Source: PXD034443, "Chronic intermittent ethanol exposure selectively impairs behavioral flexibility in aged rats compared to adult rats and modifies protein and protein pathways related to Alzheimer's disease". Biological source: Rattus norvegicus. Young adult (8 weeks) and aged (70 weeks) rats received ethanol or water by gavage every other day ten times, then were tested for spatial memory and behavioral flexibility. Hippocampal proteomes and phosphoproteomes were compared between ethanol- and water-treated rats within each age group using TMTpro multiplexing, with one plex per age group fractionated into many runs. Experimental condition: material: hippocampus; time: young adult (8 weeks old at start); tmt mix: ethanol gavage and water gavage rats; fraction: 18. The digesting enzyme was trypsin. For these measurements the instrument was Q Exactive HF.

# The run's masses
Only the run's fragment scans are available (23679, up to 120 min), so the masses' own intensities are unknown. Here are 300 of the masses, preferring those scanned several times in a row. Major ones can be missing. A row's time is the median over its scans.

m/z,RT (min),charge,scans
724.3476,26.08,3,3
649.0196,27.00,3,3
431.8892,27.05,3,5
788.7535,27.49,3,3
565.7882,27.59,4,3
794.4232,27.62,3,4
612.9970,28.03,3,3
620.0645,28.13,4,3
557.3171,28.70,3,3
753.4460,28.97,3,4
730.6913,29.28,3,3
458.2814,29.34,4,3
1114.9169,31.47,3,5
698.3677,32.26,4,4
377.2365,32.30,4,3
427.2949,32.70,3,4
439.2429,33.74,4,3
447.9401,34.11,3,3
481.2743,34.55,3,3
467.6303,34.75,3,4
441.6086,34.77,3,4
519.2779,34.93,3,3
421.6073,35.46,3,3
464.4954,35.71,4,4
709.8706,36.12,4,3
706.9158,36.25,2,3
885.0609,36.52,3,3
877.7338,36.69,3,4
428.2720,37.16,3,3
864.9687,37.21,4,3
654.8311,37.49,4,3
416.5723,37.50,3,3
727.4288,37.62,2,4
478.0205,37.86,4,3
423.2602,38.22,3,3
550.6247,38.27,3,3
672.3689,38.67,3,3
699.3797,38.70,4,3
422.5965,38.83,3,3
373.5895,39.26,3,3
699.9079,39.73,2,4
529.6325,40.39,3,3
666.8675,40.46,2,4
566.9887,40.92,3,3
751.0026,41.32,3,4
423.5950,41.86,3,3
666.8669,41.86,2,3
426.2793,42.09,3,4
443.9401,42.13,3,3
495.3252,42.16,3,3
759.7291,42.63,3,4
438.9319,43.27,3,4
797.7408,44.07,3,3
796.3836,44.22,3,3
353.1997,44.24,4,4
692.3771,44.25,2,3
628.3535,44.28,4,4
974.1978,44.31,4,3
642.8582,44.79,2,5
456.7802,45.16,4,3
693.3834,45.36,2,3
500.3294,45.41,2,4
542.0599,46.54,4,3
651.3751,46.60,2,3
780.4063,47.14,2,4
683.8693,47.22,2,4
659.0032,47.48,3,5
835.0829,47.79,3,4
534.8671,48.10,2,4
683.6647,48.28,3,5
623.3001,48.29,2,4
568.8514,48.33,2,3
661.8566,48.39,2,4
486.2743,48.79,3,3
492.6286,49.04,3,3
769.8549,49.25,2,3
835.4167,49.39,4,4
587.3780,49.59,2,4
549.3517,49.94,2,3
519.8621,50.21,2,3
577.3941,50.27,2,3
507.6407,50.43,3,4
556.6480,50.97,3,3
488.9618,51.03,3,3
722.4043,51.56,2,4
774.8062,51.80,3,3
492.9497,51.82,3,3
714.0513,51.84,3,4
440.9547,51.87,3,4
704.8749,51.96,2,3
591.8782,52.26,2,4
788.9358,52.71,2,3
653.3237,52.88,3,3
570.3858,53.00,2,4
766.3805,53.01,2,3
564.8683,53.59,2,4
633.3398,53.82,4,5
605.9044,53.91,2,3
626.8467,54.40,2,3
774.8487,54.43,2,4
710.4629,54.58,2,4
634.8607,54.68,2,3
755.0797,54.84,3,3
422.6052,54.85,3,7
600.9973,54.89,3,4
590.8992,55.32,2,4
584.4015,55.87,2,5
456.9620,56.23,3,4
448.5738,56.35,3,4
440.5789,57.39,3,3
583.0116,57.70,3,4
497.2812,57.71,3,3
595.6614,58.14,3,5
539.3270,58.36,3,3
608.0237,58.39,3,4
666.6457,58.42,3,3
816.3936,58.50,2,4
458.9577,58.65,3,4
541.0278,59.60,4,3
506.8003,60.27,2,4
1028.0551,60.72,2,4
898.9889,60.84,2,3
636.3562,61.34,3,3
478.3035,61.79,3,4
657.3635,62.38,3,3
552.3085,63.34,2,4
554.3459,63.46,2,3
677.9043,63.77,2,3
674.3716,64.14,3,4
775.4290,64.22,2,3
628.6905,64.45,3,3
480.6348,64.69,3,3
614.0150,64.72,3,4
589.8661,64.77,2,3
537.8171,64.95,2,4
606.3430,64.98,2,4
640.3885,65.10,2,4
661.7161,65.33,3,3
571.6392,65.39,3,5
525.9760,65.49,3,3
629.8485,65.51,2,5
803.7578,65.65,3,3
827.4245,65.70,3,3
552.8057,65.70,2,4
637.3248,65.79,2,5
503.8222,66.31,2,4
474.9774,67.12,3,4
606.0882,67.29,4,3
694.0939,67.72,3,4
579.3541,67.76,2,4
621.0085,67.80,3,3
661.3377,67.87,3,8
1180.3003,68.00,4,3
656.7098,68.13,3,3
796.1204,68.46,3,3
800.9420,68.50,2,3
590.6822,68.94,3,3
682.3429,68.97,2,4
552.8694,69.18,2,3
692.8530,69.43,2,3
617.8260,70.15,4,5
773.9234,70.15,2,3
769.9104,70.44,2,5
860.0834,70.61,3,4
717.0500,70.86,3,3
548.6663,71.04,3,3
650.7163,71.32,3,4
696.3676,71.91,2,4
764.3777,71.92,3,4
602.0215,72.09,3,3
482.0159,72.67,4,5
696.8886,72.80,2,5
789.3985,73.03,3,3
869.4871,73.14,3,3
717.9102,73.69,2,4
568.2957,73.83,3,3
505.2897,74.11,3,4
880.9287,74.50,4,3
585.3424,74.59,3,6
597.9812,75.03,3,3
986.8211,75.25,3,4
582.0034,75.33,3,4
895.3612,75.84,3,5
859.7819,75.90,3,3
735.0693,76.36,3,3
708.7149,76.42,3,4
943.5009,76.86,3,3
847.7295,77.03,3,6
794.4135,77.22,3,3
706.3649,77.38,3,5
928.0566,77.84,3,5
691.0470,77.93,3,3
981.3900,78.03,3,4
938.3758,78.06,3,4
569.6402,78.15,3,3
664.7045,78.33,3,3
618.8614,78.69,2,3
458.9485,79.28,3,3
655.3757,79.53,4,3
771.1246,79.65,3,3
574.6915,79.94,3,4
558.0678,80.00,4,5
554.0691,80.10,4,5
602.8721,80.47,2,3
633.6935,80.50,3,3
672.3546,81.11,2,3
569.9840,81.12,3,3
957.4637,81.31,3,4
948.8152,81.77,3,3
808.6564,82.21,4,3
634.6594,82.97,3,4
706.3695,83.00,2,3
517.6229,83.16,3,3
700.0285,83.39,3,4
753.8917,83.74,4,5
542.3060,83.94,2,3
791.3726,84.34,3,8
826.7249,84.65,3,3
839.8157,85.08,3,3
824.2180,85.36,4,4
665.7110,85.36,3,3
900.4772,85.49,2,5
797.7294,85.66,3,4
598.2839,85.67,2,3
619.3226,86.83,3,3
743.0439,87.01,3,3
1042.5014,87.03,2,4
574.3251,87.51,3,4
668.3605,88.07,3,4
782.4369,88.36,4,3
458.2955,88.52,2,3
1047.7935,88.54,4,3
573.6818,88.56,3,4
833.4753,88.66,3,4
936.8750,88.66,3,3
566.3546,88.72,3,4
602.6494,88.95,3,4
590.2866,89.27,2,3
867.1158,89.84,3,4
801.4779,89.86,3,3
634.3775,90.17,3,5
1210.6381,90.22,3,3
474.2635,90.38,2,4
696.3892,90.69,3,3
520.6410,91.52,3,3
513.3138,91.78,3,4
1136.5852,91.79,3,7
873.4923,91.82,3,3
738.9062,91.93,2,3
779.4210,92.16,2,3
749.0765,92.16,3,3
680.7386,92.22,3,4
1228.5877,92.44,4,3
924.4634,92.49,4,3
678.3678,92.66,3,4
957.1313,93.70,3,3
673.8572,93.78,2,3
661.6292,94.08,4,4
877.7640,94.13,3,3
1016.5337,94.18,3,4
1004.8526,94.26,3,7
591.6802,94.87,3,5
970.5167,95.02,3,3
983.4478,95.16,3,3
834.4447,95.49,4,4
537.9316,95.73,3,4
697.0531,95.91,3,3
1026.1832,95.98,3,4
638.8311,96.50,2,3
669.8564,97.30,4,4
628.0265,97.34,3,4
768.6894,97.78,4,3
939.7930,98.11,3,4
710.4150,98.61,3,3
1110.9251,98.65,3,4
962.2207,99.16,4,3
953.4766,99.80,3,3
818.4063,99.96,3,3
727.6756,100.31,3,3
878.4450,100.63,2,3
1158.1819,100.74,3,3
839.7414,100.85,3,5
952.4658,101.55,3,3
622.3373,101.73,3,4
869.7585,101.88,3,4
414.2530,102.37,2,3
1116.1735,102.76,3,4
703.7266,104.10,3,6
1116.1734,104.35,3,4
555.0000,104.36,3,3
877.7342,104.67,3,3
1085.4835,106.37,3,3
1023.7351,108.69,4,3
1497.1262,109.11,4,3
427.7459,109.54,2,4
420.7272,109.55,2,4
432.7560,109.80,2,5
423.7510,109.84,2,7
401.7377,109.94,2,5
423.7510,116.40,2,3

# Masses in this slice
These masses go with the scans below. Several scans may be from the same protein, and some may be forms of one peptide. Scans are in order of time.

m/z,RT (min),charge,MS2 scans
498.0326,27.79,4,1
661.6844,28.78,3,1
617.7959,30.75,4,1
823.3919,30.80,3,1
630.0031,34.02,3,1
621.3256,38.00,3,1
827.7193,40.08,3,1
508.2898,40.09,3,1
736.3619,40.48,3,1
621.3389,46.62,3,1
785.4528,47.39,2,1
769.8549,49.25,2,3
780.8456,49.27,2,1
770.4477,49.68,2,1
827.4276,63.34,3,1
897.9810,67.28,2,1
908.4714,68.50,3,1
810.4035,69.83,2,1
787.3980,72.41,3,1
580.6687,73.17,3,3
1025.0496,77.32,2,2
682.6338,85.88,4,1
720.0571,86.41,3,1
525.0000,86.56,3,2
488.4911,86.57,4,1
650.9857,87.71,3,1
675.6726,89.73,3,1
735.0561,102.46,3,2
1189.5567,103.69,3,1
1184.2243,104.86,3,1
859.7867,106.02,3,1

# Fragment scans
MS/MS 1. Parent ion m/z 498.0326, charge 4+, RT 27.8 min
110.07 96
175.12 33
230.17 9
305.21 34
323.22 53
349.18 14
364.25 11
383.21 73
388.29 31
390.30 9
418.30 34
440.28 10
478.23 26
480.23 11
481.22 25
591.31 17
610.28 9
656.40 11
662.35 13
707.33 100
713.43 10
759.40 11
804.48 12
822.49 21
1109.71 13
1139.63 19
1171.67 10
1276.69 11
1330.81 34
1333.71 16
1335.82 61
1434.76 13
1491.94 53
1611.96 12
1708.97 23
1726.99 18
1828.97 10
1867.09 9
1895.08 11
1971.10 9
Potential peptides:
  [TMTpro]-IHTGHK[TMTpro]PFQC[Carbamidomethyl]R: secure, 99%
Ions assigned: imm. H at 110.07, y1 at 175.12, tag ion at 305.21, a1 at 390.30, b1 at 418.30, y4 at 610.28, b3 at 656.40, y5 at 707.33, b4 at 713.43, y6 at 1139.63, y7 at 1276.69, y8 at 1333.71, y9 at 1434.76

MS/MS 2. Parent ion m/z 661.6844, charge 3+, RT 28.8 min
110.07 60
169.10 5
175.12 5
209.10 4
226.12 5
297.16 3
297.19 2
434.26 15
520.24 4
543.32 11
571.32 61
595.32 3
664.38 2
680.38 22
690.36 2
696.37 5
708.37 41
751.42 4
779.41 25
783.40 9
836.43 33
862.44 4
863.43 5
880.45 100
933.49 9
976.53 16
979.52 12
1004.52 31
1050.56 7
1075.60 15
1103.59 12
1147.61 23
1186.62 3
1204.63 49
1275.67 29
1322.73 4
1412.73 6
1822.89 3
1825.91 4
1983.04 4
Potential peptides:
  [TMTpro]-EHHAGPAVPSTYAVSR: secure, 99%
Ions assigned: imm. H at 110.07, int(PA) at 169.10, y1 at 175.12, int(HA) at 209.10, int(AGP) at 226.12, int(AGPA) at 297.16, b1 at 434.26, int(PSTYA) at 520.24, a2 at 543.32, b2 at 571.32, y5 at 595.32, a3 at 680.38, b3-H2O at 690.36, y6 at 696.37, b3 at 708.37, a4 at 751.42, b4 at 779.41, y7 at 783.40, b5 at 836.43, y8-H2O at 862.44, y8-NH3 at 863.43, y8 at 880.45, b6 at 933.49, a7 at 976.53, y9 at 979.52, b7 at 1004.52, y10 at 1050.56, a8 at 1075.60, b8 at 1103.59, y11 at 1147.61, y12-H2O at 1186.62, y12 at 1204.63, y13 at 1275.67, y14 at 1412.73, prec at 1983.04

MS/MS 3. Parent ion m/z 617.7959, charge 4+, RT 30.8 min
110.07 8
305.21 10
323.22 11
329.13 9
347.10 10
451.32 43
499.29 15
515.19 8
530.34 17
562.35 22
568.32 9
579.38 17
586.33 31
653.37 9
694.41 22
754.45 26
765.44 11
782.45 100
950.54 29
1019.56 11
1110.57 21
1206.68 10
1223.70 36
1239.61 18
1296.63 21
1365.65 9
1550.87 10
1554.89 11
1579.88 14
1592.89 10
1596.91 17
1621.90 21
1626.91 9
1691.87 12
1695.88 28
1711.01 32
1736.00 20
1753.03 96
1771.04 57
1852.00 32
Potential peptides:
  [TMTpro]-GHSPVPAC[Carbamidomethyl]EGC[Carbamidomethyl]SC[Carbamidomethyl]ADQK[TMTpro]: secure, 99%
Ions assigned: imm. H at 110.07, tag ion at 305.21, int(PAC[Carbamidomethyl]) at 329.13, int(C[Carbamidomethyl]EG) at 347.10, y1 at 451.32, b2 at 499.29, int(PAC[Carbamidomethyl]EG) at 515.19, y2-NH3 at 562.35, b3-H2O at 568.32, y2 at 579.38, b3 at 586.33, y3 at 694.41, a5 at 754.45, y4 at 765.44, b5 at 782.45, b7 at 950.54, b8 at 1110.57, b9 at 1239.61, b10 at 1296.63

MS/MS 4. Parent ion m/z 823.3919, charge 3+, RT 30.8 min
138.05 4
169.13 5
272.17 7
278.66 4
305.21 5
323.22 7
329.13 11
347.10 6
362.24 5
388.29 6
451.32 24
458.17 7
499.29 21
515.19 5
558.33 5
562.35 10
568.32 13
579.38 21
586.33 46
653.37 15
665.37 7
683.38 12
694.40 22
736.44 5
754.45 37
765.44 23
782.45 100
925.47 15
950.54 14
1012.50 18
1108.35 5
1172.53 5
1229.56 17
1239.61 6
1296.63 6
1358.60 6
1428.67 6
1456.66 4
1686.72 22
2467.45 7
Same neutral mass as scan 3, at another charge and at about the same time. Shared peaks include scan 3's b5, b7, b9, b10, y1, y2, y3 and y4.
Potential peptides:
  [TMTpro]-GHSPVPAC[Carbamidomethyl]EGC[Carbamidomethyl]SC[Carbamidomethyl]ADQK[TMTpro]: secure, 99%
Ions assigned: tag ion at 305.21, int(PAC[Carbamidomethyl]) at 329.13, int(C[Carbamidomethyl]EG) at 347.10, b1 at 362.24, y1 at 451.32, int(PAC[Carbamidomethyl]E) at 458.17, b2 at 499.29, int(PAC[Carbamidomethyl]EG) at 515.19, a3 at 558.33, y2-NH3 at 562.35, b3-H2O at 568.32, y2 at 579.38, b3 at 586.33, b4-H2O at 665.37, b4 at 683.38, y3 at 694.40, a5 at 754.45, y4 at 765.44, b5 at 782.45, y5 at 925.47, b7 at 950.54, y6 at 1012.50, y7 at 1172.53, y8 at 1229.56, b9 at 1239.61, b10 at 1296.63, y9 at 1358.60, a11 at 1428.67, b11 at 1456.66, y12 at 1686.72

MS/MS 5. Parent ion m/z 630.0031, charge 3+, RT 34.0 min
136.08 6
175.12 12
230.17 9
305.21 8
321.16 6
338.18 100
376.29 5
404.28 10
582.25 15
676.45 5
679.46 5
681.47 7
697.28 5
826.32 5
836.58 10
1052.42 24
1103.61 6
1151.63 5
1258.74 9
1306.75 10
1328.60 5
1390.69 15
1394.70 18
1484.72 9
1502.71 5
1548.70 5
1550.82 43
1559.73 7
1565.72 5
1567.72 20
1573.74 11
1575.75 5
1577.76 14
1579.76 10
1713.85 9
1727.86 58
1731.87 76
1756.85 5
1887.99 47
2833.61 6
Potential peptides:
  [TMTpro]-VK[TMTpro]PEEDEDYR: secure, 99%
Ions assigned: imm. Y at 136.08, y1 at 175.12, tag ion at 305.21, y2-NH3 at 321.16, y2 at 338.18, a1 at 376.29, b1 at 404.28, y4 at 582.25, y5 at 697.28, y6 at 826.32, b2 at 836.58, y8 at 1052.42, b6 at 1306.75, y9 at 1484.72, b8 at 1550.82, prec at 1887.99

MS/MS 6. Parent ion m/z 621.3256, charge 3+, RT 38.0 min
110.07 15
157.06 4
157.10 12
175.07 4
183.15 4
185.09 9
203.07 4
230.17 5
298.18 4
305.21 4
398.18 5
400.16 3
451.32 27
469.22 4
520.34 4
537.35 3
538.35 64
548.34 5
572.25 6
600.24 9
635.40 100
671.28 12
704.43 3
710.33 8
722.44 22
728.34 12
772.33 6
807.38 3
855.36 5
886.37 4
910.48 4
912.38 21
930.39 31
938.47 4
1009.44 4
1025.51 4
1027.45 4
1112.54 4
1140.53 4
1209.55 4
Potential peptides:
  SDPYHATTGPLSPSK[TMTpro]: secure, 99%
Ions assigned: imm. H at 110.07, int(SP-CO) at 157.10, a2 at 175.07, int(SP) at 185.09, b2 at 203.07, int(PLS) at 298.18, tag ion at 305.21, int(PYH) at 398.18, y1 at 451.32, int(PYHA) at 469.22, y2-H2O at 520.34, y2 at 538.35, a5 at 572.25, b5 at 600.24, y3 at 635.40, b6 at 671.28, y4-H2O at 704.43, y4 at 722.44, b7 at 772.33, b8-H2O at 855.36, b9-H2O at 912.38, b9 at 930.39, b10-H2O at 1009.44, b10 at 1027.45, a11 at 1112.54, b11 at 1140.53, b12-H2O at 1209.55

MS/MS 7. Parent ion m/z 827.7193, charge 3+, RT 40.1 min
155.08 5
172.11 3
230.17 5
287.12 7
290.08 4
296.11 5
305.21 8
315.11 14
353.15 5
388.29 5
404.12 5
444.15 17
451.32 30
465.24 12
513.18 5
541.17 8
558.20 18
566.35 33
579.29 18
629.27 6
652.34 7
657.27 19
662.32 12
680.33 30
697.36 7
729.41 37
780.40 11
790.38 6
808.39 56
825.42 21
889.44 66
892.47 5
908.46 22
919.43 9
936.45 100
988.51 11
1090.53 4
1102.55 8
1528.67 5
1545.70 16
Potential peptides:
  [TMTpro]-C[Carbamidomethyl]NTQQPGC[Carbamidomethyl]ENVC[Carbamidomethyl]YDK[TMTpro]: secure, 99%
Ions assigned: int(PG) at 155.08, int(C[Carbamidomethyl]E) at 290.08, tag ion at 305.21, int(PGC[Carbamidomethyl]) at 315.11, int(C[Carbamidomethyl]EN) at 404.12, int(PGC[Carbamidomethyl]E) at 444.15, y1 at 451.32, b1 at 465.24, int(PGC[Carbamidomethyl]EN) at 558.20, y2 at 566.35, b2 at 579.29, a3 at 652.34, int(PGC[Carbamidomethyl]ENV) at 657.27, b3-H2O at 662.32, b3 at 680.33, y3 at 729.41, a4 at 780.40, b4-H2O at 790.38, b4 at 808.39, y4 at 889.44, a5 at 908.46, b5-NH3 at 919.43, b5 at 936.45, y5 at 988.51, b7 at 1090.53, y6 at 1102.55, y10-NH3 at 1528.67, y10 at 1545.70

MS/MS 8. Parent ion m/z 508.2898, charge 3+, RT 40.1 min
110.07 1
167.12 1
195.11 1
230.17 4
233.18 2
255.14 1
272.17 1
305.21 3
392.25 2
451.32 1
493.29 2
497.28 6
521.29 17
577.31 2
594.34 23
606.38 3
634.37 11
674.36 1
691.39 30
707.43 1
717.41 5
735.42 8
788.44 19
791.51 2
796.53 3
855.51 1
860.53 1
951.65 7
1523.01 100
Potential peptides:
  [TMTpro]-SEITPPPPQPR: secure, 99%
Ions assigned: int(PP-CO) at 167.12, int(PP) at 195.11, y2-NH3 at 255.14, y2 at 272.17, tag ion at 305.21, b1 at 392.25, a2 at 493.29, y4 at 497.28, b2 at 521.29, y5-NH3 at 577.31, y5 at 594.34, a3 at 606.38, b3 at 634.37, y6-NH3 at 674.36, y6 at 691.39, a4 at 707.43, b4-H2O at 717.41, b4 at 735.42, y7 at 788.44

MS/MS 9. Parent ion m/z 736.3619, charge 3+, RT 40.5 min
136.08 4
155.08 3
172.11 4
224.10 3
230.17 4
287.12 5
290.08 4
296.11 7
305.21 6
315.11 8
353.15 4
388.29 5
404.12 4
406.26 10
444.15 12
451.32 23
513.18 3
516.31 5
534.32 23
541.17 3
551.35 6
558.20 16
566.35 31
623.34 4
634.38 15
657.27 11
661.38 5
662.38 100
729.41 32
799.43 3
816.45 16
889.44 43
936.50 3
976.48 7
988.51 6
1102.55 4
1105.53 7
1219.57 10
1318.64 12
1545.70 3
Compared with scan 7, the neutral mass is about 274.07 Da lighter. The peaks in common include that scan's y1, y2, y3, y4, y5, y6 and y10. Shifted by that mass: scan 7's b3 to 406.26 (b1 here), b4 to 534.32 (b2 here), b5 to 662.38 (b3 here), b7 to 816.45 (b5 here).
Potential peptides:
  [TMTpro]-TQQPGC[Carbamidomethyl]ENVC[Carbamidomethyl]YDK[TMTpro]: secure, 99%
Ions assigned: imm. Y at 136.08, int(PG) at 155.08, int(C[Carbamidomethyl]E) at 290.08, tag ion at 305.21, int(PGC[Carbamidomethyl]) at 315.11, int(C[Carbamidomethyl]EN) at 404.12, b1 at 406.26, int(PGC[Carbamidomethyl]E) at 444.15, y1 at 451.32, b2-H2O at 516.31, b2 at 534.32, int(PGC[Carbamidomethyl]EN) at 558.20, y2 at 566.35, a3 at 634.38, int(PGC[Carbamidomethyl]ENV) at 657.27, b3 at 662.38, y3 at 729.41, b5-NH3 at 799.43, b5 at 816.45, y4 at 889.44, b6 at 976.48, y5 at 988.51, y6 at 1102.55, b7 at 1105.53, b8 at 1219.57, b9 at 1318.64, y10 at 1545.70

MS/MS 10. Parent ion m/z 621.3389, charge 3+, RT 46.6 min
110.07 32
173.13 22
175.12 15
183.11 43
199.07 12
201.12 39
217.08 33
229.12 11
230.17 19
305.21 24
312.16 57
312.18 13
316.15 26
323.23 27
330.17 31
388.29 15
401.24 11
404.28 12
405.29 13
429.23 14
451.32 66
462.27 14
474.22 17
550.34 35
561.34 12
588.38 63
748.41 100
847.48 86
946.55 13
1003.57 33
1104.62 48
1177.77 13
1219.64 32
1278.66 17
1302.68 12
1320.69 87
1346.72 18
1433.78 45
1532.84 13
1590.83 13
Potential peptides:
  LSEVITDTGVVC[Carbamidomethyl]HK[TMTpro]: secure, 99%
Ions assigned: imm. H at 110.07, a2 at 173.13, b2-H2O at 183.11, int(SE-H2O) at 199.07, b2 at 201.12, int(SE) at 217.08, int(EV) at 229.12, tag ion at 305.21, b3-H2O at 312.16, int(SEV) at 316.15, b3 at 330.17, a4 at 401.24, b4 at 429.23, y1 at 451.32, y2 at 588.38, y3 at 748.41, y4 at 847.48, y5 at 946.55, y6 at 1003.57, y7 at 1104.62, y8 at 1219.64, y9-H2O at 1302.68, y9 at 1320.69, y10 at 1433.78, y11 at 1532.84

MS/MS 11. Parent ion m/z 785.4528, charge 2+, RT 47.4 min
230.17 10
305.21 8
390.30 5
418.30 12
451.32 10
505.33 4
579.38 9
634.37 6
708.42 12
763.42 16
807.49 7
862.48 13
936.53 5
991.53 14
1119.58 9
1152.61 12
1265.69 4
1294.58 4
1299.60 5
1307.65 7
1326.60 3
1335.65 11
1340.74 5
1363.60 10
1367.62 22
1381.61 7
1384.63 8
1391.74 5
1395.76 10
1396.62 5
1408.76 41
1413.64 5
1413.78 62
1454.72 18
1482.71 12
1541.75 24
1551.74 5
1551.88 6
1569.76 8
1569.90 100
Potential peptides:
  [TMTpro]-LSEEVEQK[TMTpro]: secure, 99%
Ions assigned: tag ion at 305.21, a1 at 390.30, b1 at 418.30, y1 at 451.32, b2 at 505.33, y2 at 579.38, b3 at 634.37, y3 at 708.42, b4 at 763.42, y4 at 807.49, b5 at 862.48, y5 at 936.53, b6 at 991.53, b7 at 1119.58, y7 at 1152.61, prec at 1569.90

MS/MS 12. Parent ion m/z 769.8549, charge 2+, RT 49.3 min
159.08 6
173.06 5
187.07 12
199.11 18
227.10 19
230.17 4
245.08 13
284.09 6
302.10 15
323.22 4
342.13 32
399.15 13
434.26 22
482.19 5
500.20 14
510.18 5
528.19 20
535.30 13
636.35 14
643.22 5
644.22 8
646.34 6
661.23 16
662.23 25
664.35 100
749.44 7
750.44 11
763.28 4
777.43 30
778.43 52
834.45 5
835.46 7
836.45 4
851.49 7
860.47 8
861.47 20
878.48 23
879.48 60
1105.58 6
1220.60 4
Potential peptides:
  [TMTpro]-ETEITPEDGED: secure, 99%
Ions assigned: int(GE-CO) at 159.08, int(DG) at 173.06, int(GE) at 187.07, int(TP) at 199.11, int(PE) at 227.10, y2-H2O at 245.08, y3-H2O at 302.10, int(PED) at 342.13, int(PEDG) at 399.15, b1 at 434.26, int(PEDGE) at 528.19, b2 at 535.30, a3 at 636.35, y6-H2O at 643.22, b3-H2O at 646.34, y6 at 661.23, b3 at 664.35, a4 at 749.44, b4 at 777.43, b5-H2O at 860.47, b5 at 878.48

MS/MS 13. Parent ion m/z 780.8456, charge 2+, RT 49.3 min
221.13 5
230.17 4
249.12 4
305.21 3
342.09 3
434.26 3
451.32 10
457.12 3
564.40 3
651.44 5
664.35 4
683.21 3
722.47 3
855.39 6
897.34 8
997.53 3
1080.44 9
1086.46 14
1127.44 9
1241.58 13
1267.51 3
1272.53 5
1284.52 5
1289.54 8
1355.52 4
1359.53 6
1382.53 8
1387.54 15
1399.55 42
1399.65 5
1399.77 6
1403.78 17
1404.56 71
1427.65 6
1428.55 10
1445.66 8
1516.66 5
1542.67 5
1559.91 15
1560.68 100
Potential peptides:
  [TMTpro]-ETEITPEDGED with a sodium ion in place of a proton (+21.982 Da) (unlocalised): uncertain, 40%
Ions assigned: tag ion at 305.21, y3 at 342.09, b1 at 434.26, y4 at 457.12, b3 at 664.35, y6 at 683.21, y8 at 897.34, y10 at 1127.44, a10 at 1399.65, b10 at 1427.65, prec at 1560.68

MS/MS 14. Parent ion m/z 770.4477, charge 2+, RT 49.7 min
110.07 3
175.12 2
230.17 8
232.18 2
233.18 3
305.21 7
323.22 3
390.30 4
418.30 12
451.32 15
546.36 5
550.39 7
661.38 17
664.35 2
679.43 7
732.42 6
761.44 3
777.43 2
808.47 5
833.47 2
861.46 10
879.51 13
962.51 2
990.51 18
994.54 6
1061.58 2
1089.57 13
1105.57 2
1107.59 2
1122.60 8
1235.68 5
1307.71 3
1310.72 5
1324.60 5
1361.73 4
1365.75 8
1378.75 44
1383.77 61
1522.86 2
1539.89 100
Potential peptides:
  [TMTpro]-LQDAEEVK[TMTpro]: secure, 99%
Ions assigned: tag ion at 305.21, a1 at 390.30, b1 at 418.30, y1 at 451.32, b2 at 546.36, y2 at 550.39, b3 at 661.38, y3 at 679.43, b4 at 732.42, prec-H2O(2+) at 761.44, y4 at 808.47, a5 at 833.47, b5 at 861.46, y5 at 879.51, a6 at 962.51, b6 at 990.51, y6 at 994.54, a7 at 1061.58, b7 at 1089.57, y7-NH3 at 1105.57, y7 at 1122.60, prec at 1539.89

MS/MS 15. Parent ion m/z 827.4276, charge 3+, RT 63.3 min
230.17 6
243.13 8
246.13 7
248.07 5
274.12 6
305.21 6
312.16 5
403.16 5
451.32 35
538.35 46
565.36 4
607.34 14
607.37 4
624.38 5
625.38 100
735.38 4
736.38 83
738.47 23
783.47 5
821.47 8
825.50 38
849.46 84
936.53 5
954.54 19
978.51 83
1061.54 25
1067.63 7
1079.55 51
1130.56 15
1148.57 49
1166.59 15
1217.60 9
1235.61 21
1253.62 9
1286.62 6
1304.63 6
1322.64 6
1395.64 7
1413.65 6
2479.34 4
Potential peptides:
  [TMTpro]-SSQEIETSSC[Carbamidomethyl]LESLSSK[TMTpro]: secure, 99%
Ions assigned: int(EI) at 243.13, int(C[Carbamidomethyl]L-CO) at 246.13, int(SC[Carbamidomethyl]) at 248.07, int(C[Carbamidomethyl]L) at 274.12, tag ion at 305.21, int(C[Carbamidomethyl]LE) at 403.16, y1 at 451.32, y2 at 538.35, b3 at 607.34, y3-H2O at 607.37, y3 at 625.38, b4 at 736.38, y4 at 738.47, a5 at 821.47, y5 at 825.50, b5 at 849.46, y6-H2O at 936.53, y6 at 954.54, b6 at 978.51, b7-H2O at 1061.54, y7 at 1067.63, b7 at 1079.55, b8-H2O at 1148.57, b8 at 1166.59, b9-H2O at 1235.61, b9 at 1253.62, b10-H2O at 1395.64, b10 at 1413.65

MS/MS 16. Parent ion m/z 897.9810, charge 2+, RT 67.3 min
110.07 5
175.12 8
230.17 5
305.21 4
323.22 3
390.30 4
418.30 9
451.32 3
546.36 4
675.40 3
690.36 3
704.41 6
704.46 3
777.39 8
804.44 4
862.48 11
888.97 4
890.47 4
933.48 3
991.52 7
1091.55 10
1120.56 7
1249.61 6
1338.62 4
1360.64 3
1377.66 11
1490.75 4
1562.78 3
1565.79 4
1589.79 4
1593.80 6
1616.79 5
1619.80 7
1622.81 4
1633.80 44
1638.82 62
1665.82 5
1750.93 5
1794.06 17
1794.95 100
Potential peptides:
  [TMTpro]-LQEEEGTPFTAIR: secure, 99%
Ions assigned: y1 at 175.12, tag ion at 305.21, a1 at 390.30, b1 at 418.30, b2 at 546.36, b3 at 675.40, y6 at 704.41, b4 at 804.44, y8 at 862.48, prec-H2O(2+) at 888.97, b5 at 933.48, y9 at 991.52, b7 at 1091.55, y10 at 1120.56, y11 at 1249.61, y12-NH3 at 1360.64, y12 at 1377.66, prec at 1794.95

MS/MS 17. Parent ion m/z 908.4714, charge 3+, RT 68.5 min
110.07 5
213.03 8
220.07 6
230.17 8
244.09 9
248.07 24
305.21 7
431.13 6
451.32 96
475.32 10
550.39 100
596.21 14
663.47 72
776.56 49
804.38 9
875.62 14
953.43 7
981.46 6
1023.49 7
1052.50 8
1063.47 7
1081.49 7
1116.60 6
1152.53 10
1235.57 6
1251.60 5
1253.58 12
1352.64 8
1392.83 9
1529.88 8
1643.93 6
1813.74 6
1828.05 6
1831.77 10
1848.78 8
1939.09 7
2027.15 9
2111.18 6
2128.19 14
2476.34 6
Potential peptides:
  SC[Carbamidomethyl]SNFTAQALNHGTETEVLLVK[TMTpro]: secure, 99%
Ions assigned: imm. H at 110.07, a2 at 220.07, b2 at 248.07, tag ion at 305.21, b4-H2O at 431.13, y1 at 451.32, y2 at 550.39, b5 at 596.21, y3 at 663.47, y4 at 776.56, y5 at 875.62, y10 at 1392.83, y11 at 1529.88, y12 at 1643.93, y14 at 1828.05, b17-NH3 at 1831.77, b17 at 1848.78, y15-NH3 at 1939.09, y16 at 2027.15, y17-NH3 at 2111.18, y17 at 2128.19, y20 at 2476.34

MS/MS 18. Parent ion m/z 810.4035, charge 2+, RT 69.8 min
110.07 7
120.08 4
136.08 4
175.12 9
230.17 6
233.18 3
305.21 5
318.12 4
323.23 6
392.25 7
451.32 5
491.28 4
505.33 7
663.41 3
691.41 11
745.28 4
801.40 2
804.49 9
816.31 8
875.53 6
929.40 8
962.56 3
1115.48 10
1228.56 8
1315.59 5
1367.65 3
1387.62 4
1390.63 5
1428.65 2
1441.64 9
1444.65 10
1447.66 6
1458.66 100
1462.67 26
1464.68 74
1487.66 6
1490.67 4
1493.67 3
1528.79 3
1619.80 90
Potential peptides:
  [TMTpro]-SLWLASC[Carbamidomethyl]YC[Carbamidomethyl]R: secure, 99%
Ions assigned: imm. Y at 136.08, y1 at 175.12, tag ion at 305.21, y2-NH3 at 318.12, b1 at 392.25, b2 at 505.33, a3 at 663.41, b3 at 691.41, y5 at 745.28, prec-H2O(2+) at 801.40, b4 at 804.49, y6 at 816.31, b5 at 875.53, y7 at 929.40, b6 at 962.56, y8 at 1115.48, y9 at 1228.56, prec at 1619.80

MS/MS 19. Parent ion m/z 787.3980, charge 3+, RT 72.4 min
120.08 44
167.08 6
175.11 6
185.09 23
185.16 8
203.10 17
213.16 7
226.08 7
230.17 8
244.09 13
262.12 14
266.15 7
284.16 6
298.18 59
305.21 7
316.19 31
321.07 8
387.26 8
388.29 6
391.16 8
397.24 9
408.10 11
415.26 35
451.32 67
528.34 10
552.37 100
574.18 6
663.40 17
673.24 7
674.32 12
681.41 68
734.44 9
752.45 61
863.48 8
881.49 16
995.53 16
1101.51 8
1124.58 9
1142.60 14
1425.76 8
Potential peptides:
  TTIVIC[Carbamidomethyl]C[Carbamidomethyl]SPSVFNEAETK[TMTpro]: secure, 99%
Ions assigned: imm. F at 120.08, a2 at 175.11, b2-H2O at 185.09, int(IV-CO) at 185.16, b2 at 203.10, int(IV) at 213.16, int(NE-H2O) at 226.08, int(NE) at 244.09, int(FN) at 262.12, int(PSV-H2O) at 266.15, int(PSV) at 284.16, b3-H2O at 298.18, tag ion at 305.21, b3 at 316.19, int(C[Carbamidomethyl]C[Carbamidomethyl]) at 321.07, a4 at 387.26, int(FNE) at 391.16, b4-H2O at 397.24, int(C[Carbamidomethyl]C[Carbamidomethyl]S) at 408.10, b4 at 415.26, y1 at 451.32, b5 at 528.34, y2 at 552.37, y3-H2O at 663.40, int(PSVFNE) at 674.32, y3 at 681.41, y4-H2O at 734.44, y4 at 752.45, y5-H2O at 863.48, y5 at 881.49, y6 at 995.53, b10-H2O at 1101.51, y7-H2O at 1124.58, y7 at 1142.60, y10 at 1425.76

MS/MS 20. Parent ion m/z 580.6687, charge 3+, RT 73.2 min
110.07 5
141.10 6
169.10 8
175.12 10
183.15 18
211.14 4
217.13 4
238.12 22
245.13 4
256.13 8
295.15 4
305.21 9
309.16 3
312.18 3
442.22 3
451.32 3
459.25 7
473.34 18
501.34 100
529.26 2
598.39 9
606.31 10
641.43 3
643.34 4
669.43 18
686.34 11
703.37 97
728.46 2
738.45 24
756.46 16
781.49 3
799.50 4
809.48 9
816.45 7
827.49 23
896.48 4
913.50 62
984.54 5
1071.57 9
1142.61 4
Potential peptides:
  [TMTpro]-PVPASAPIPFFHR: secure, 99%
Ions assigned: imm. H at 110.07, int(PA-CO) at 141.10, int(PA) at 169.10, y1 at 175.12, int(PI-CO) at 183.15, int(PI) at 211.14, int(PF-CO) at 217.13, int(PAS-H2O) at 238.12, int(PF) at 245.13, int(PAS) at 256.13, y2-NH3 at 295.15, tag ion at 305.21, y2 at 312.18, y3-NH3 at 442.22, y3 at 459.25, a2 at 473.34, b2 at 501.34, int(PFFH) at 529.26, b3 at 598.39, y4 at 606.31, a4 at 641.43, b4 at 669.43, y5-NH3 at 686.34, y5 at 703.37, a5 at 728.46, b5-H2O at 738.45, b5 at 756.46, a6 at 799.50, b6-H2O at 809.48, y6 at 816.45, b6 at 827.49, y7-NH3 at 896.48, y7 at 913.50, y8 at 984.54, y9 at 1071.57, y10 at 1142.61

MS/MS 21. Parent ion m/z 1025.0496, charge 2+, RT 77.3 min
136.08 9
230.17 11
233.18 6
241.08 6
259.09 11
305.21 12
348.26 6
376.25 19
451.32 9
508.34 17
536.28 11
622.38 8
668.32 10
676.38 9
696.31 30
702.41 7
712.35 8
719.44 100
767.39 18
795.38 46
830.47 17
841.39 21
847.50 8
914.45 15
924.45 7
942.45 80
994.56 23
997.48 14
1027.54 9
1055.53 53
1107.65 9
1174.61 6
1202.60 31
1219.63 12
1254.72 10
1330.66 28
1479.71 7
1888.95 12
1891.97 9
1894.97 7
Potential peptides:
  [TMTpro]-AC[Carbamidomethyl]C[Carbamidomethyl]VFIFQPNGK[TMTpro]: secure, 99%
Ions assigned: tag ion at 305.21, a1 at 348.26, b1 at 376.25, y1 at 451.32, y2 at 508.34, b2 at 536.28, y3 at 622.38, a3 at 668.32, b3 at 696.31, y4-NH3 at 702.41, y4 at 719.44, a4 at 767.39, b4 at 795.38, y5-NH3 at 830.47, y5 at 847.50, a5 at 914.45, b5 at 942.45, y6 at 994.56, a6 at 1027.54, b6 at 1055.53, y7 at 1107.65, a7 at 1174.61, b7 at 1202.60, y8 at 1254.72, b8 at 1330.66

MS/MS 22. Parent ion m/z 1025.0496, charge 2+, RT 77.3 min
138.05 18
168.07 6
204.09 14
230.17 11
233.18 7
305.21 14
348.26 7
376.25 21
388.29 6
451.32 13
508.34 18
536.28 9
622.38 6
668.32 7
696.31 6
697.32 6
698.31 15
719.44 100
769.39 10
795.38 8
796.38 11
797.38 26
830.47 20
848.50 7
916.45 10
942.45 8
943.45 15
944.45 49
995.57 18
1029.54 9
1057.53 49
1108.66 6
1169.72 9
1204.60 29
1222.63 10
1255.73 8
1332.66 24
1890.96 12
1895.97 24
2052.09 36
The same precursor as scan 21 and at about the same time. Shared peaks include scan 21's b2, b3, b4, b5, y1, y2, y3 and y4.
Potential peptides:
  [TMTpro]-AC[Carbamidomethyl]C[Carbamidomethyl]VFIFQPNGK[TMTpro]: secure, 99%
Ions assigned: tag ion at 305.21, a1 at 348.26, b1 at 376.25, y1 at 451.32, y2 at 508.34, b2 at 536.28, y3 at 622.38, a3 at 668.32, b3 at 696.31, y4 at 719.44, b4 at 795.38, y5-NH3 at 830.47, b5 at 942.45

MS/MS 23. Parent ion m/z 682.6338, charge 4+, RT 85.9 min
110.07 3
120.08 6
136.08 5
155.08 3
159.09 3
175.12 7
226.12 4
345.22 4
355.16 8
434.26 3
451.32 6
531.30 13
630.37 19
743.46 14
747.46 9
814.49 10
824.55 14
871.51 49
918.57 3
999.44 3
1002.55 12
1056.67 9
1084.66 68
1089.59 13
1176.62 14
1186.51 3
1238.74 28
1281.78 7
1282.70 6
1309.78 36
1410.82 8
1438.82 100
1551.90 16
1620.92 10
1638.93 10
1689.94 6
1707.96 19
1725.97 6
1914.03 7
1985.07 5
Potential peptides:
  [TMTpro]-SK[TMTpro]PYPGAELSSMGAIVWAVR: secure, 99%
Ions assigned: imm. Y at 136.08, int(PG) at 155.08, imm. W at 159.09, y1 at 175.12, int(PGA) at 226.12, y3 at 345.22, int(PGAE) at 355.16, y4 at 531.30, y5 at 630.37, y6 at 743.46, y7 at 814.49, b2 at 824.55, y8 at 871.51, y9 at 1002.55, a4 at 1056.67, b4 at 1084.66, y10 at 1089.59, y11 at 1176.62, b6 at 1238.74, a7 at 1281.78, b7 at 1309.78, a8 at 1410.82, b8 at 1438.82, b9 at 1551.90, b10-H2O at 1620.92, b10 at 1638.93, b11-H2O at 1707.96, b11 at 1725.97, b13 at 1914.03, b14 at 1985.07

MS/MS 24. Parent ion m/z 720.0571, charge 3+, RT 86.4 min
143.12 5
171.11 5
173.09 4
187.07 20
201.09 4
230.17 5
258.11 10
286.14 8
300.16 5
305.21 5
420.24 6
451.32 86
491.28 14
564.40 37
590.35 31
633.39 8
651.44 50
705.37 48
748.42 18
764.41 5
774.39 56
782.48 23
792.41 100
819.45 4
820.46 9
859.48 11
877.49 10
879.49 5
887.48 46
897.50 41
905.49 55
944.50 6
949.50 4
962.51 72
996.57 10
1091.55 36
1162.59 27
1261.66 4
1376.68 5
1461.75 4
Potential peptides:
  [TMTpro]-DAVDSLGEAVDMSIK[TMTpro]: secure, 99%
Ions assigned: int(AV-CO) at 143.12, int(AV) at 171.11, int(EA-CO) at 173.09, int(GE) at 187.07, int(EA) at 201.09, int(GEA) at 258.11, int(AVD) at 286.14, int(LGE) at 300.16, tag ion at 305.21, b1 at 420.24, y1 at 451.32, b2 at 491.28, y2 at 564.40, b3 at 590.35, y3 at 651.44, b4 at 705.37, a5 at 764.41, b5-H2O at 774.39, y4 at 782.48, b5 at 792.41, a6 at 877.49, y5-H2O at 879.49, b6-H2O at 887.48, y5 at 897.50, b6 at 905.49, b7-H2O at 944.50, b7 at 962.51, y6 at 996.57, b8 at 1091.55, b9 at 1162.59, b10 at 1261.66, b11 at 1376.68

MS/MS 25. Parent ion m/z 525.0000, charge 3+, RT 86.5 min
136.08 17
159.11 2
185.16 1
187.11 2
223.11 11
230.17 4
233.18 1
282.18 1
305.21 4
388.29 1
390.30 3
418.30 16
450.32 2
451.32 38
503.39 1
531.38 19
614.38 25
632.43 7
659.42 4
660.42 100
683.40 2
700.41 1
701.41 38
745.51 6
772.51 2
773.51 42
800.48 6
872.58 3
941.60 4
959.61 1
Potential peptides:
  [TMTpro]-LLEIVSYK[TMTpro]: secure, 99%
Ions assigned: imm. Y at 136.08, int(VS-CO) at 159.11, int(VS) at 187.11, tag ion at 305.21, a1 at 390.30, b1 at 418.30, y1 at 451.32, a2 at 503.39, b2 at 531.38, y2 at 614.38, a3 at 632.43, b3 at 660.42, y3-H2O at 683.40, y3 at 701.41, a4 at 745.51, b4 at 773.51, y4 at 800.48, b5 at 872.58, b6-H2O at 941.60, b6 at 959.61

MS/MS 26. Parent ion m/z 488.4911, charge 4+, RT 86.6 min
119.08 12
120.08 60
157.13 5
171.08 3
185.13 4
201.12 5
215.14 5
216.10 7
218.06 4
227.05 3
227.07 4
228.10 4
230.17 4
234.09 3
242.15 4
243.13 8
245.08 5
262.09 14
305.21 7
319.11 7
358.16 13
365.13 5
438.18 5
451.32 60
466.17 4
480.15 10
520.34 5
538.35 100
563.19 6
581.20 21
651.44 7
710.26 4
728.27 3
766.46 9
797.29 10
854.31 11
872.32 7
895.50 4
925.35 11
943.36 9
Potential peptides:
  TC[Carbamidomethyl]GFDFSGALEDISK[TMTpro]: secure, 99%
Ions assigned: imm. F at 120.08, int(AL-CO) at 157.13, int(AL) at 185.13, int(IS) at 201.12, int(LE-CO) at 215.14, int(SGA) at 216.10, int(C[Carbamidomethyl]G) at 218.06, int(ED-H2O) at 227.07, a2 at 234.09, int(GAL) at 242.15, int(LE) at 243.13, int(ED) at 245.08, b2 at 262.09, tag ion at 305.21, b3 at 319.11, int(LED) at 358.16, int(C[Carbamidomethyl]GF) at 365.13, a4 at 438.18, y1 at 451.32, b4 at 466.17, int(C[Carbamidomethyl]GFD) at 480.15, y2-H2O at 520.34, y2 at 538.35, b5-H2O at 563.19, b5 at 581.20, y3 at 651.44, b6-H2O at 710.26, b6 at 728.27, y4 at 766.46, b7-H2O at 797.29, b8-H2O at 854.31, b8 at 872.32, y5 at 895.50, b9-H2O at 925.35, b9 at 943.36

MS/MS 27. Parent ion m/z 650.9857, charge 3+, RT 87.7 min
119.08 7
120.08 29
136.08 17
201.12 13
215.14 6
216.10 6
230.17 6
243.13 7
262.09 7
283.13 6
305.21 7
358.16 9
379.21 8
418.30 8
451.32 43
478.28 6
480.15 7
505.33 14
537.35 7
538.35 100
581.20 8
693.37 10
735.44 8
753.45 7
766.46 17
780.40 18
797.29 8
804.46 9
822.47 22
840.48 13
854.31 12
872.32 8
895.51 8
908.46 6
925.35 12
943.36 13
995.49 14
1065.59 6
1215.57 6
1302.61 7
The same neutral mass as scan 26, at another charge. Shared peaks include that scan's b2, b5, b8, b9, y1, y2, y4 and y5.
Potential peptides:
  TC[Carbamidomethyl]GFDFSGALEDISK[TMTpro]: secure, 99%
Ions assigned: imm. F at 120.08, int(IS) at 201.12, int(LE-CO) at 215.14, int(SGA) at 216.10, int(LE) at 243.13, b2 at 262.09, tag ion at 305.21, int(LED) at 358.16, y1 at 451.32, int(C[Carbamidomethyl]GFD) at 480.15, y2 at 538.35, b5 at 581.20, y4 at 766.46, b7-H2O at 797.29, b8-H2O at 854.31, b8 at 872.32, y5 at 895.51, b9-H2O at 925.35, b9 at 943.36

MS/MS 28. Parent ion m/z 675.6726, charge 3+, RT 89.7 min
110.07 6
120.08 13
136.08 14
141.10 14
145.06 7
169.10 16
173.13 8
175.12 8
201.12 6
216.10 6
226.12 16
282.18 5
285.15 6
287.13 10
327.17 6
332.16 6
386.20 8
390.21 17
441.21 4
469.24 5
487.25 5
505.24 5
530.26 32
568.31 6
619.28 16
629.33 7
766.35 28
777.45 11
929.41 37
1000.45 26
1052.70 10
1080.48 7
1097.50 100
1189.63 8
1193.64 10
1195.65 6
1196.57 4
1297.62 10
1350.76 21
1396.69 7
Potential peptides: no confident match

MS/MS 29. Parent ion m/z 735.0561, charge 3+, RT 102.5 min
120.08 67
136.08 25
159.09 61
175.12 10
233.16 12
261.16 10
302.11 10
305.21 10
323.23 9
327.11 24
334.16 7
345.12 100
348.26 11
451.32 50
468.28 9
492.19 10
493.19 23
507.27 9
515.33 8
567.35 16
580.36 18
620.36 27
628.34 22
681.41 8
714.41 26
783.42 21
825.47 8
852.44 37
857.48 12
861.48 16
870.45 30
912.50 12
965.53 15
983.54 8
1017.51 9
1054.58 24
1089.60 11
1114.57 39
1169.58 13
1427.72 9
Potential peptides:
  [TMTpro]-YVFFLDPC[Carbamidomethyl]NLDLINR: secure, 99%
Ions assigned: imm. F at 120.08, imm. Y at 136.08, y1 at 175.12, tag ion at 305.21, b1 at 468.28, y4 at 515.33, b2 at 567.35, b3 at 714.41, y7 at 857.48, b4 at 861.48, y8 at 1017.51, b6 at 1089.60, y9 at 1114.57

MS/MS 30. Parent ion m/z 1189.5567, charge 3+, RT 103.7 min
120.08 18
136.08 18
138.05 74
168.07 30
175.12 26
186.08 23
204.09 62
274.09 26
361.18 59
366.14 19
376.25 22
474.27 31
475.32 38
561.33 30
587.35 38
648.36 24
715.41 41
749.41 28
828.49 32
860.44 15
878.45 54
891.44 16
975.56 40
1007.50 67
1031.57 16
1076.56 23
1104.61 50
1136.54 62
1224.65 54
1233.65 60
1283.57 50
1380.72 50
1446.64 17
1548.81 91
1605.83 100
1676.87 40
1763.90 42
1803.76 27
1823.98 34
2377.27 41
Potential peptides:
  [TMTpro]-AGQSTEEEM[Oxidation]YNNESAGPAFEEFLQLLGER: secure, 99%
Ions assigned: imm. F at 120.08, imm. Y at 136.08, y1 at 175.12, y3 at 361.18, b1 at 376.25, y4 at 474.27, b3 at 561.33, y5 at 587.35, b4 at 648.36, y6 at 715.41, b5 at 749.41, y7 at 828.49, b6-H2O at 860.44, b6 at 878.45, y8 at 975.56, b7 at 1007.50, y9 at 1104.61, b8 at 1136.54, y10 at 1233.65, b9 at 1283.57, y11 at 1380.72, b10 at 1446.64, y13 at 1548.81, y14 at 1605.83, y15 at 1676.87, y16 at 1763.90, b13 at 1803.76

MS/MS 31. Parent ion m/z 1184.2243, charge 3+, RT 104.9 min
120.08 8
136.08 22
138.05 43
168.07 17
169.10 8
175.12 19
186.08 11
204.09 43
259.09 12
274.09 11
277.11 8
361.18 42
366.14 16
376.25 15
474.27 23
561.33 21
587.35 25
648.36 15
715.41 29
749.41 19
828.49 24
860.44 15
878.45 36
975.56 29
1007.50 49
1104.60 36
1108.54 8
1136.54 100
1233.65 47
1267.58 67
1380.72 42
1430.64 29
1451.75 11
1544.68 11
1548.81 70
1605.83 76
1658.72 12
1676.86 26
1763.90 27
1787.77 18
Compared with scan 30, the neutral mass is about 16.00 Da lighter. Recurring here: that scan's y8, y9, y10, y11, y13, y14, y15 and y16. Moved by the same mass: that scan's b9 to 1267.58, b10 to 1430.64, b13 to 1787.77.
Potential peptides:
  [TMTpro]-AGQSTEEEMYNNESAGPAFEEFLQLLGER: secure, 99%
Ions assigned: imm. F at 120.08, imm. Y at 136.08, int(PA) at 169.10, y1 at 175.12, int(EE) at 259.09, y3 at 361.18, b1 at 376.25, y4 at 474.27, b3 at 561.33, y5 at 587.35, b4 at 648.36, y6 at 715.41, b5 at 749.41, y7 at 828.49, b6-H2O at 860.44, b6 at 878.45, y8 at 975.56, b7 at 1007.50, y9 at 1104.60, a8 at 1108.54, b8 at 1136.54, y10 at 1233.65, b9 at 1267.58, y11 at 1380.72, b10 at 1430.64, y12 at 1451.75, b11 at 1544.68, y13 at 1548.81, y14 at 1605.83, b12 at 1658.72, y15 at 1676.86, y16 at 1763.90, b13 at 1787.77

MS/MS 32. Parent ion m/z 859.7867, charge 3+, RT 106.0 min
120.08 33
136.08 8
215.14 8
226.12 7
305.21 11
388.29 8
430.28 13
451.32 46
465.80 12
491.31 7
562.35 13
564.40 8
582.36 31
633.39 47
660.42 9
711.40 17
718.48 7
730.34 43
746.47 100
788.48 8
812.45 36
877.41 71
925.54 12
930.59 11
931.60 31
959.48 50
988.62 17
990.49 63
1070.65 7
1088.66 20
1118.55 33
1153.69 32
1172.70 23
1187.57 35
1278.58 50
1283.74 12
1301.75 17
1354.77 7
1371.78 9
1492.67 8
Potential peptides:
  [TMTpro]-DYM[Oxidation]FLQC[Carbamidomethyl]ILFITEMK[TMTpro] at M+1: secure, 99%
Ions assigned: imm. F at 120.08, imm. Y at 136.08, int(IT) at 215.14, tag ion at 305.21, y1 at 451.32, y2 at 582.36, y3 at 711.40, b3 at 730.34, y4 at 812.45, b4 at 877.41, y5 at 925.54, b5 at 990.49, b6 at 1118.55, b7 at 1278.58

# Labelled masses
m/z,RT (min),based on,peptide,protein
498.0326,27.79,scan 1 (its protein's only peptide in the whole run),[TMTpro]-IHTGHK[TMTpro]PFQC[Carbamidomethyl]R,Egr2 (or a close relative) (rests on one peptide)
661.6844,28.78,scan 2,[TMTpro]-EHHAGPAVPSTYAVSR,Fbxo41
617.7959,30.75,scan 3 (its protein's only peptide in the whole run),[TMTpro]-GHSPVPAC[Carbamidomethyl]EGC[Carbamidomethyl]SC[Carbamidomethyl]ADQK[TMTpro],Dph1 (rests on one peptide)
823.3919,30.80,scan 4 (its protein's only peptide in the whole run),[TMTpro]-GHSPVPAC[Carbamidomethyl]EGC[Carbamidomethyl]SC[Carbamidomethyl]ADQK[TMTpro],Dph1 (rests on one peptide)
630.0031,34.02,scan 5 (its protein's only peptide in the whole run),[TMTpro]-VK[TMTpro]PEEDEDYR,Zfp512 (rests on one peptide)
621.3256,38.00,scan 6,SDPYHATTGPLSPSK[TMTpro],Gja1
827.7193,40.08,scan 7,[TMTpro]-C[Carbamidomethyl]NTQQPGC[Carbamidomethyl]ENVC[Carbamidomethyl]YDK[TMTpro],Gja1
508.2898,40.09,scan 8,[TMTpro]-SEITPPPPQPR,Dbt
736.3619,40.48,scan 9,[TMTpro]-TQQPGC[Carbamidomethyl]ENVC[Carbamidomethyl]YDK[TMTpro],Gja1
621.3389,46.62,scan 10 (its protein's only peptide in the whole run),LSEVITDTGVVC[Carbamidomethyl]HK[TMTpro],Rasa3 (rests on one peptide)
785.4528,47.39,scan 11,[TMTpro]-LSEEVEQK[TMTpro],Fbxo41
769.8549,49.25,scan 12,[TMTpro]-ETEITPEDGED,Epb41l3
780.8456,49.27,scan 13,"[TMTpro]-ETEITPEDGED and a sodium ion in place of a proton (+21.982 Da), position not fixed by the fragments (only a guess)","Epb41l3, if the peptide is right"
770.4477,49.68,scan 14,[TMTpro]-LQDAEEVK[TMTpro],Kif5c
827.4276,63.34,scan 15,[TMTpro]-SSQEIETSSC[Carbamidomethyl]LESLSSK[TMTpro],Sipa1l1
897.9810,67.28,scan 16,[TMTpro]-LQEEEGTPFTAIR,Cdk14
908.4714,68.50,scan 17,SC[Carbamidomethyl]SNFTAQALNHGTETEVLLVK[TMTpro],Trim2
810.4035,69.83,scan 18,[TMTpro]-SLWLASC[Carbamidomethyl]YC[Carbamidomethyl]R,Fbxo41
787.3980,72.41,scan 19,TTIVIC[Carbamidomethyl]C[Carbamidomethyl]SPSVFNEAETK[TMTpro],Kif5c
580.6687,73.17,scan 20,[TMTpro]-PVPASAPIPFFHR,Slc44a1
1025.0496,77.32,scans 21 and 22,[TMTpro]-AC[Carbamidomethyl]C[Carbamidomethyl]VFIFQPNGK[TMTpro],Trim2
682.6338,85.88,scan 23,[TMTpro]-SK[TMTpro]PYPGAELSSMGAIVWAVR,Sipa1l1
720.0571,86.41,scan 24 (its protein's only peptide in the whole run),[TMTpro]-DAVDSLGEAVDMSIK[TMTpro],Borcs6 (rests on one peptide)
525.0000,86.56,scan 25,[TMTpro]-LLEIVSYK[TMTpro],Usp7
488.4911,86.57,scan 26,TC[Carbamidomethyl]GFDFSGALEDISK[TMTpro],Got2
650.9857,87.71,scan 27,TC[Carbamidomethyl]GFDFSGALEDISK[TMTpro],Got2
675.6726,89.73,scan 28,not assigned,-
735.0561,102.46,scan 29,[TMTpro]-YVFFLDPC[Carbamidomethyl]NLDLINR,Slc44a1
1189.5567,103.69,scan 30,[TMTpro]-AGQSTEEEM[Oxidation]YNNESAGPAFEEFLQLLGER,Sipa1l1
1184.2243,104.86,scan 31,[TMTpro]-AGQSTEEEMYNNESAGPAFEEFLQLLGER,Sipa1l1
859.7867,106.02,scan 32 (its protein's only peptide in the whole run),[TMTpro]-DYM[Oxidation]FLQC[Carbamidomethyl]ILFITEMK[TMTpro] at M+1,Ptpa (rests on one peptide)

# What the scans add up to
- Scans 2, 11 and 18: 3 peptides of F-box protein 41 (Fbxo41, A0A0G2K9A9). These scans cover residues 220-227, 377-392 and 673-682 of its 952 residues.
- Scans 6, 7 and 9: 3 peptides of Gap junction alpha-1 protein (Gja1, P08050). These scans cover residues 54-68 and 244-258 of its 382 residues.
- Scans 14 and 19: 2 peptides of Kinesin heavy chain isoform 5C (Kif5c, P56536). These scans cover residues 298-315 and 692-699 of its 955 residues.
- Scans 15, 23, 30 and 31: 3 peptides of Signal-induced proliferation-associated 1-like protein 1 (Sipa1l1, O35412). These scans cover residues 96-112, 659-687 and 884-903 of its 1822 residues.
- Scans 17, 21 and 22: 2 peptides of Tripartite motif-containing protein 2 (Trim2, D3ZQG6). These scans cover residues 253-274 and 596-607 of its 744 residues.
- Scans 20 and 29: 2 peptides of Choline transporter-like protein 1 (Slc44a1, Q8VII6). These scans cover residues 90-104 and 162-174 of its 656 residues.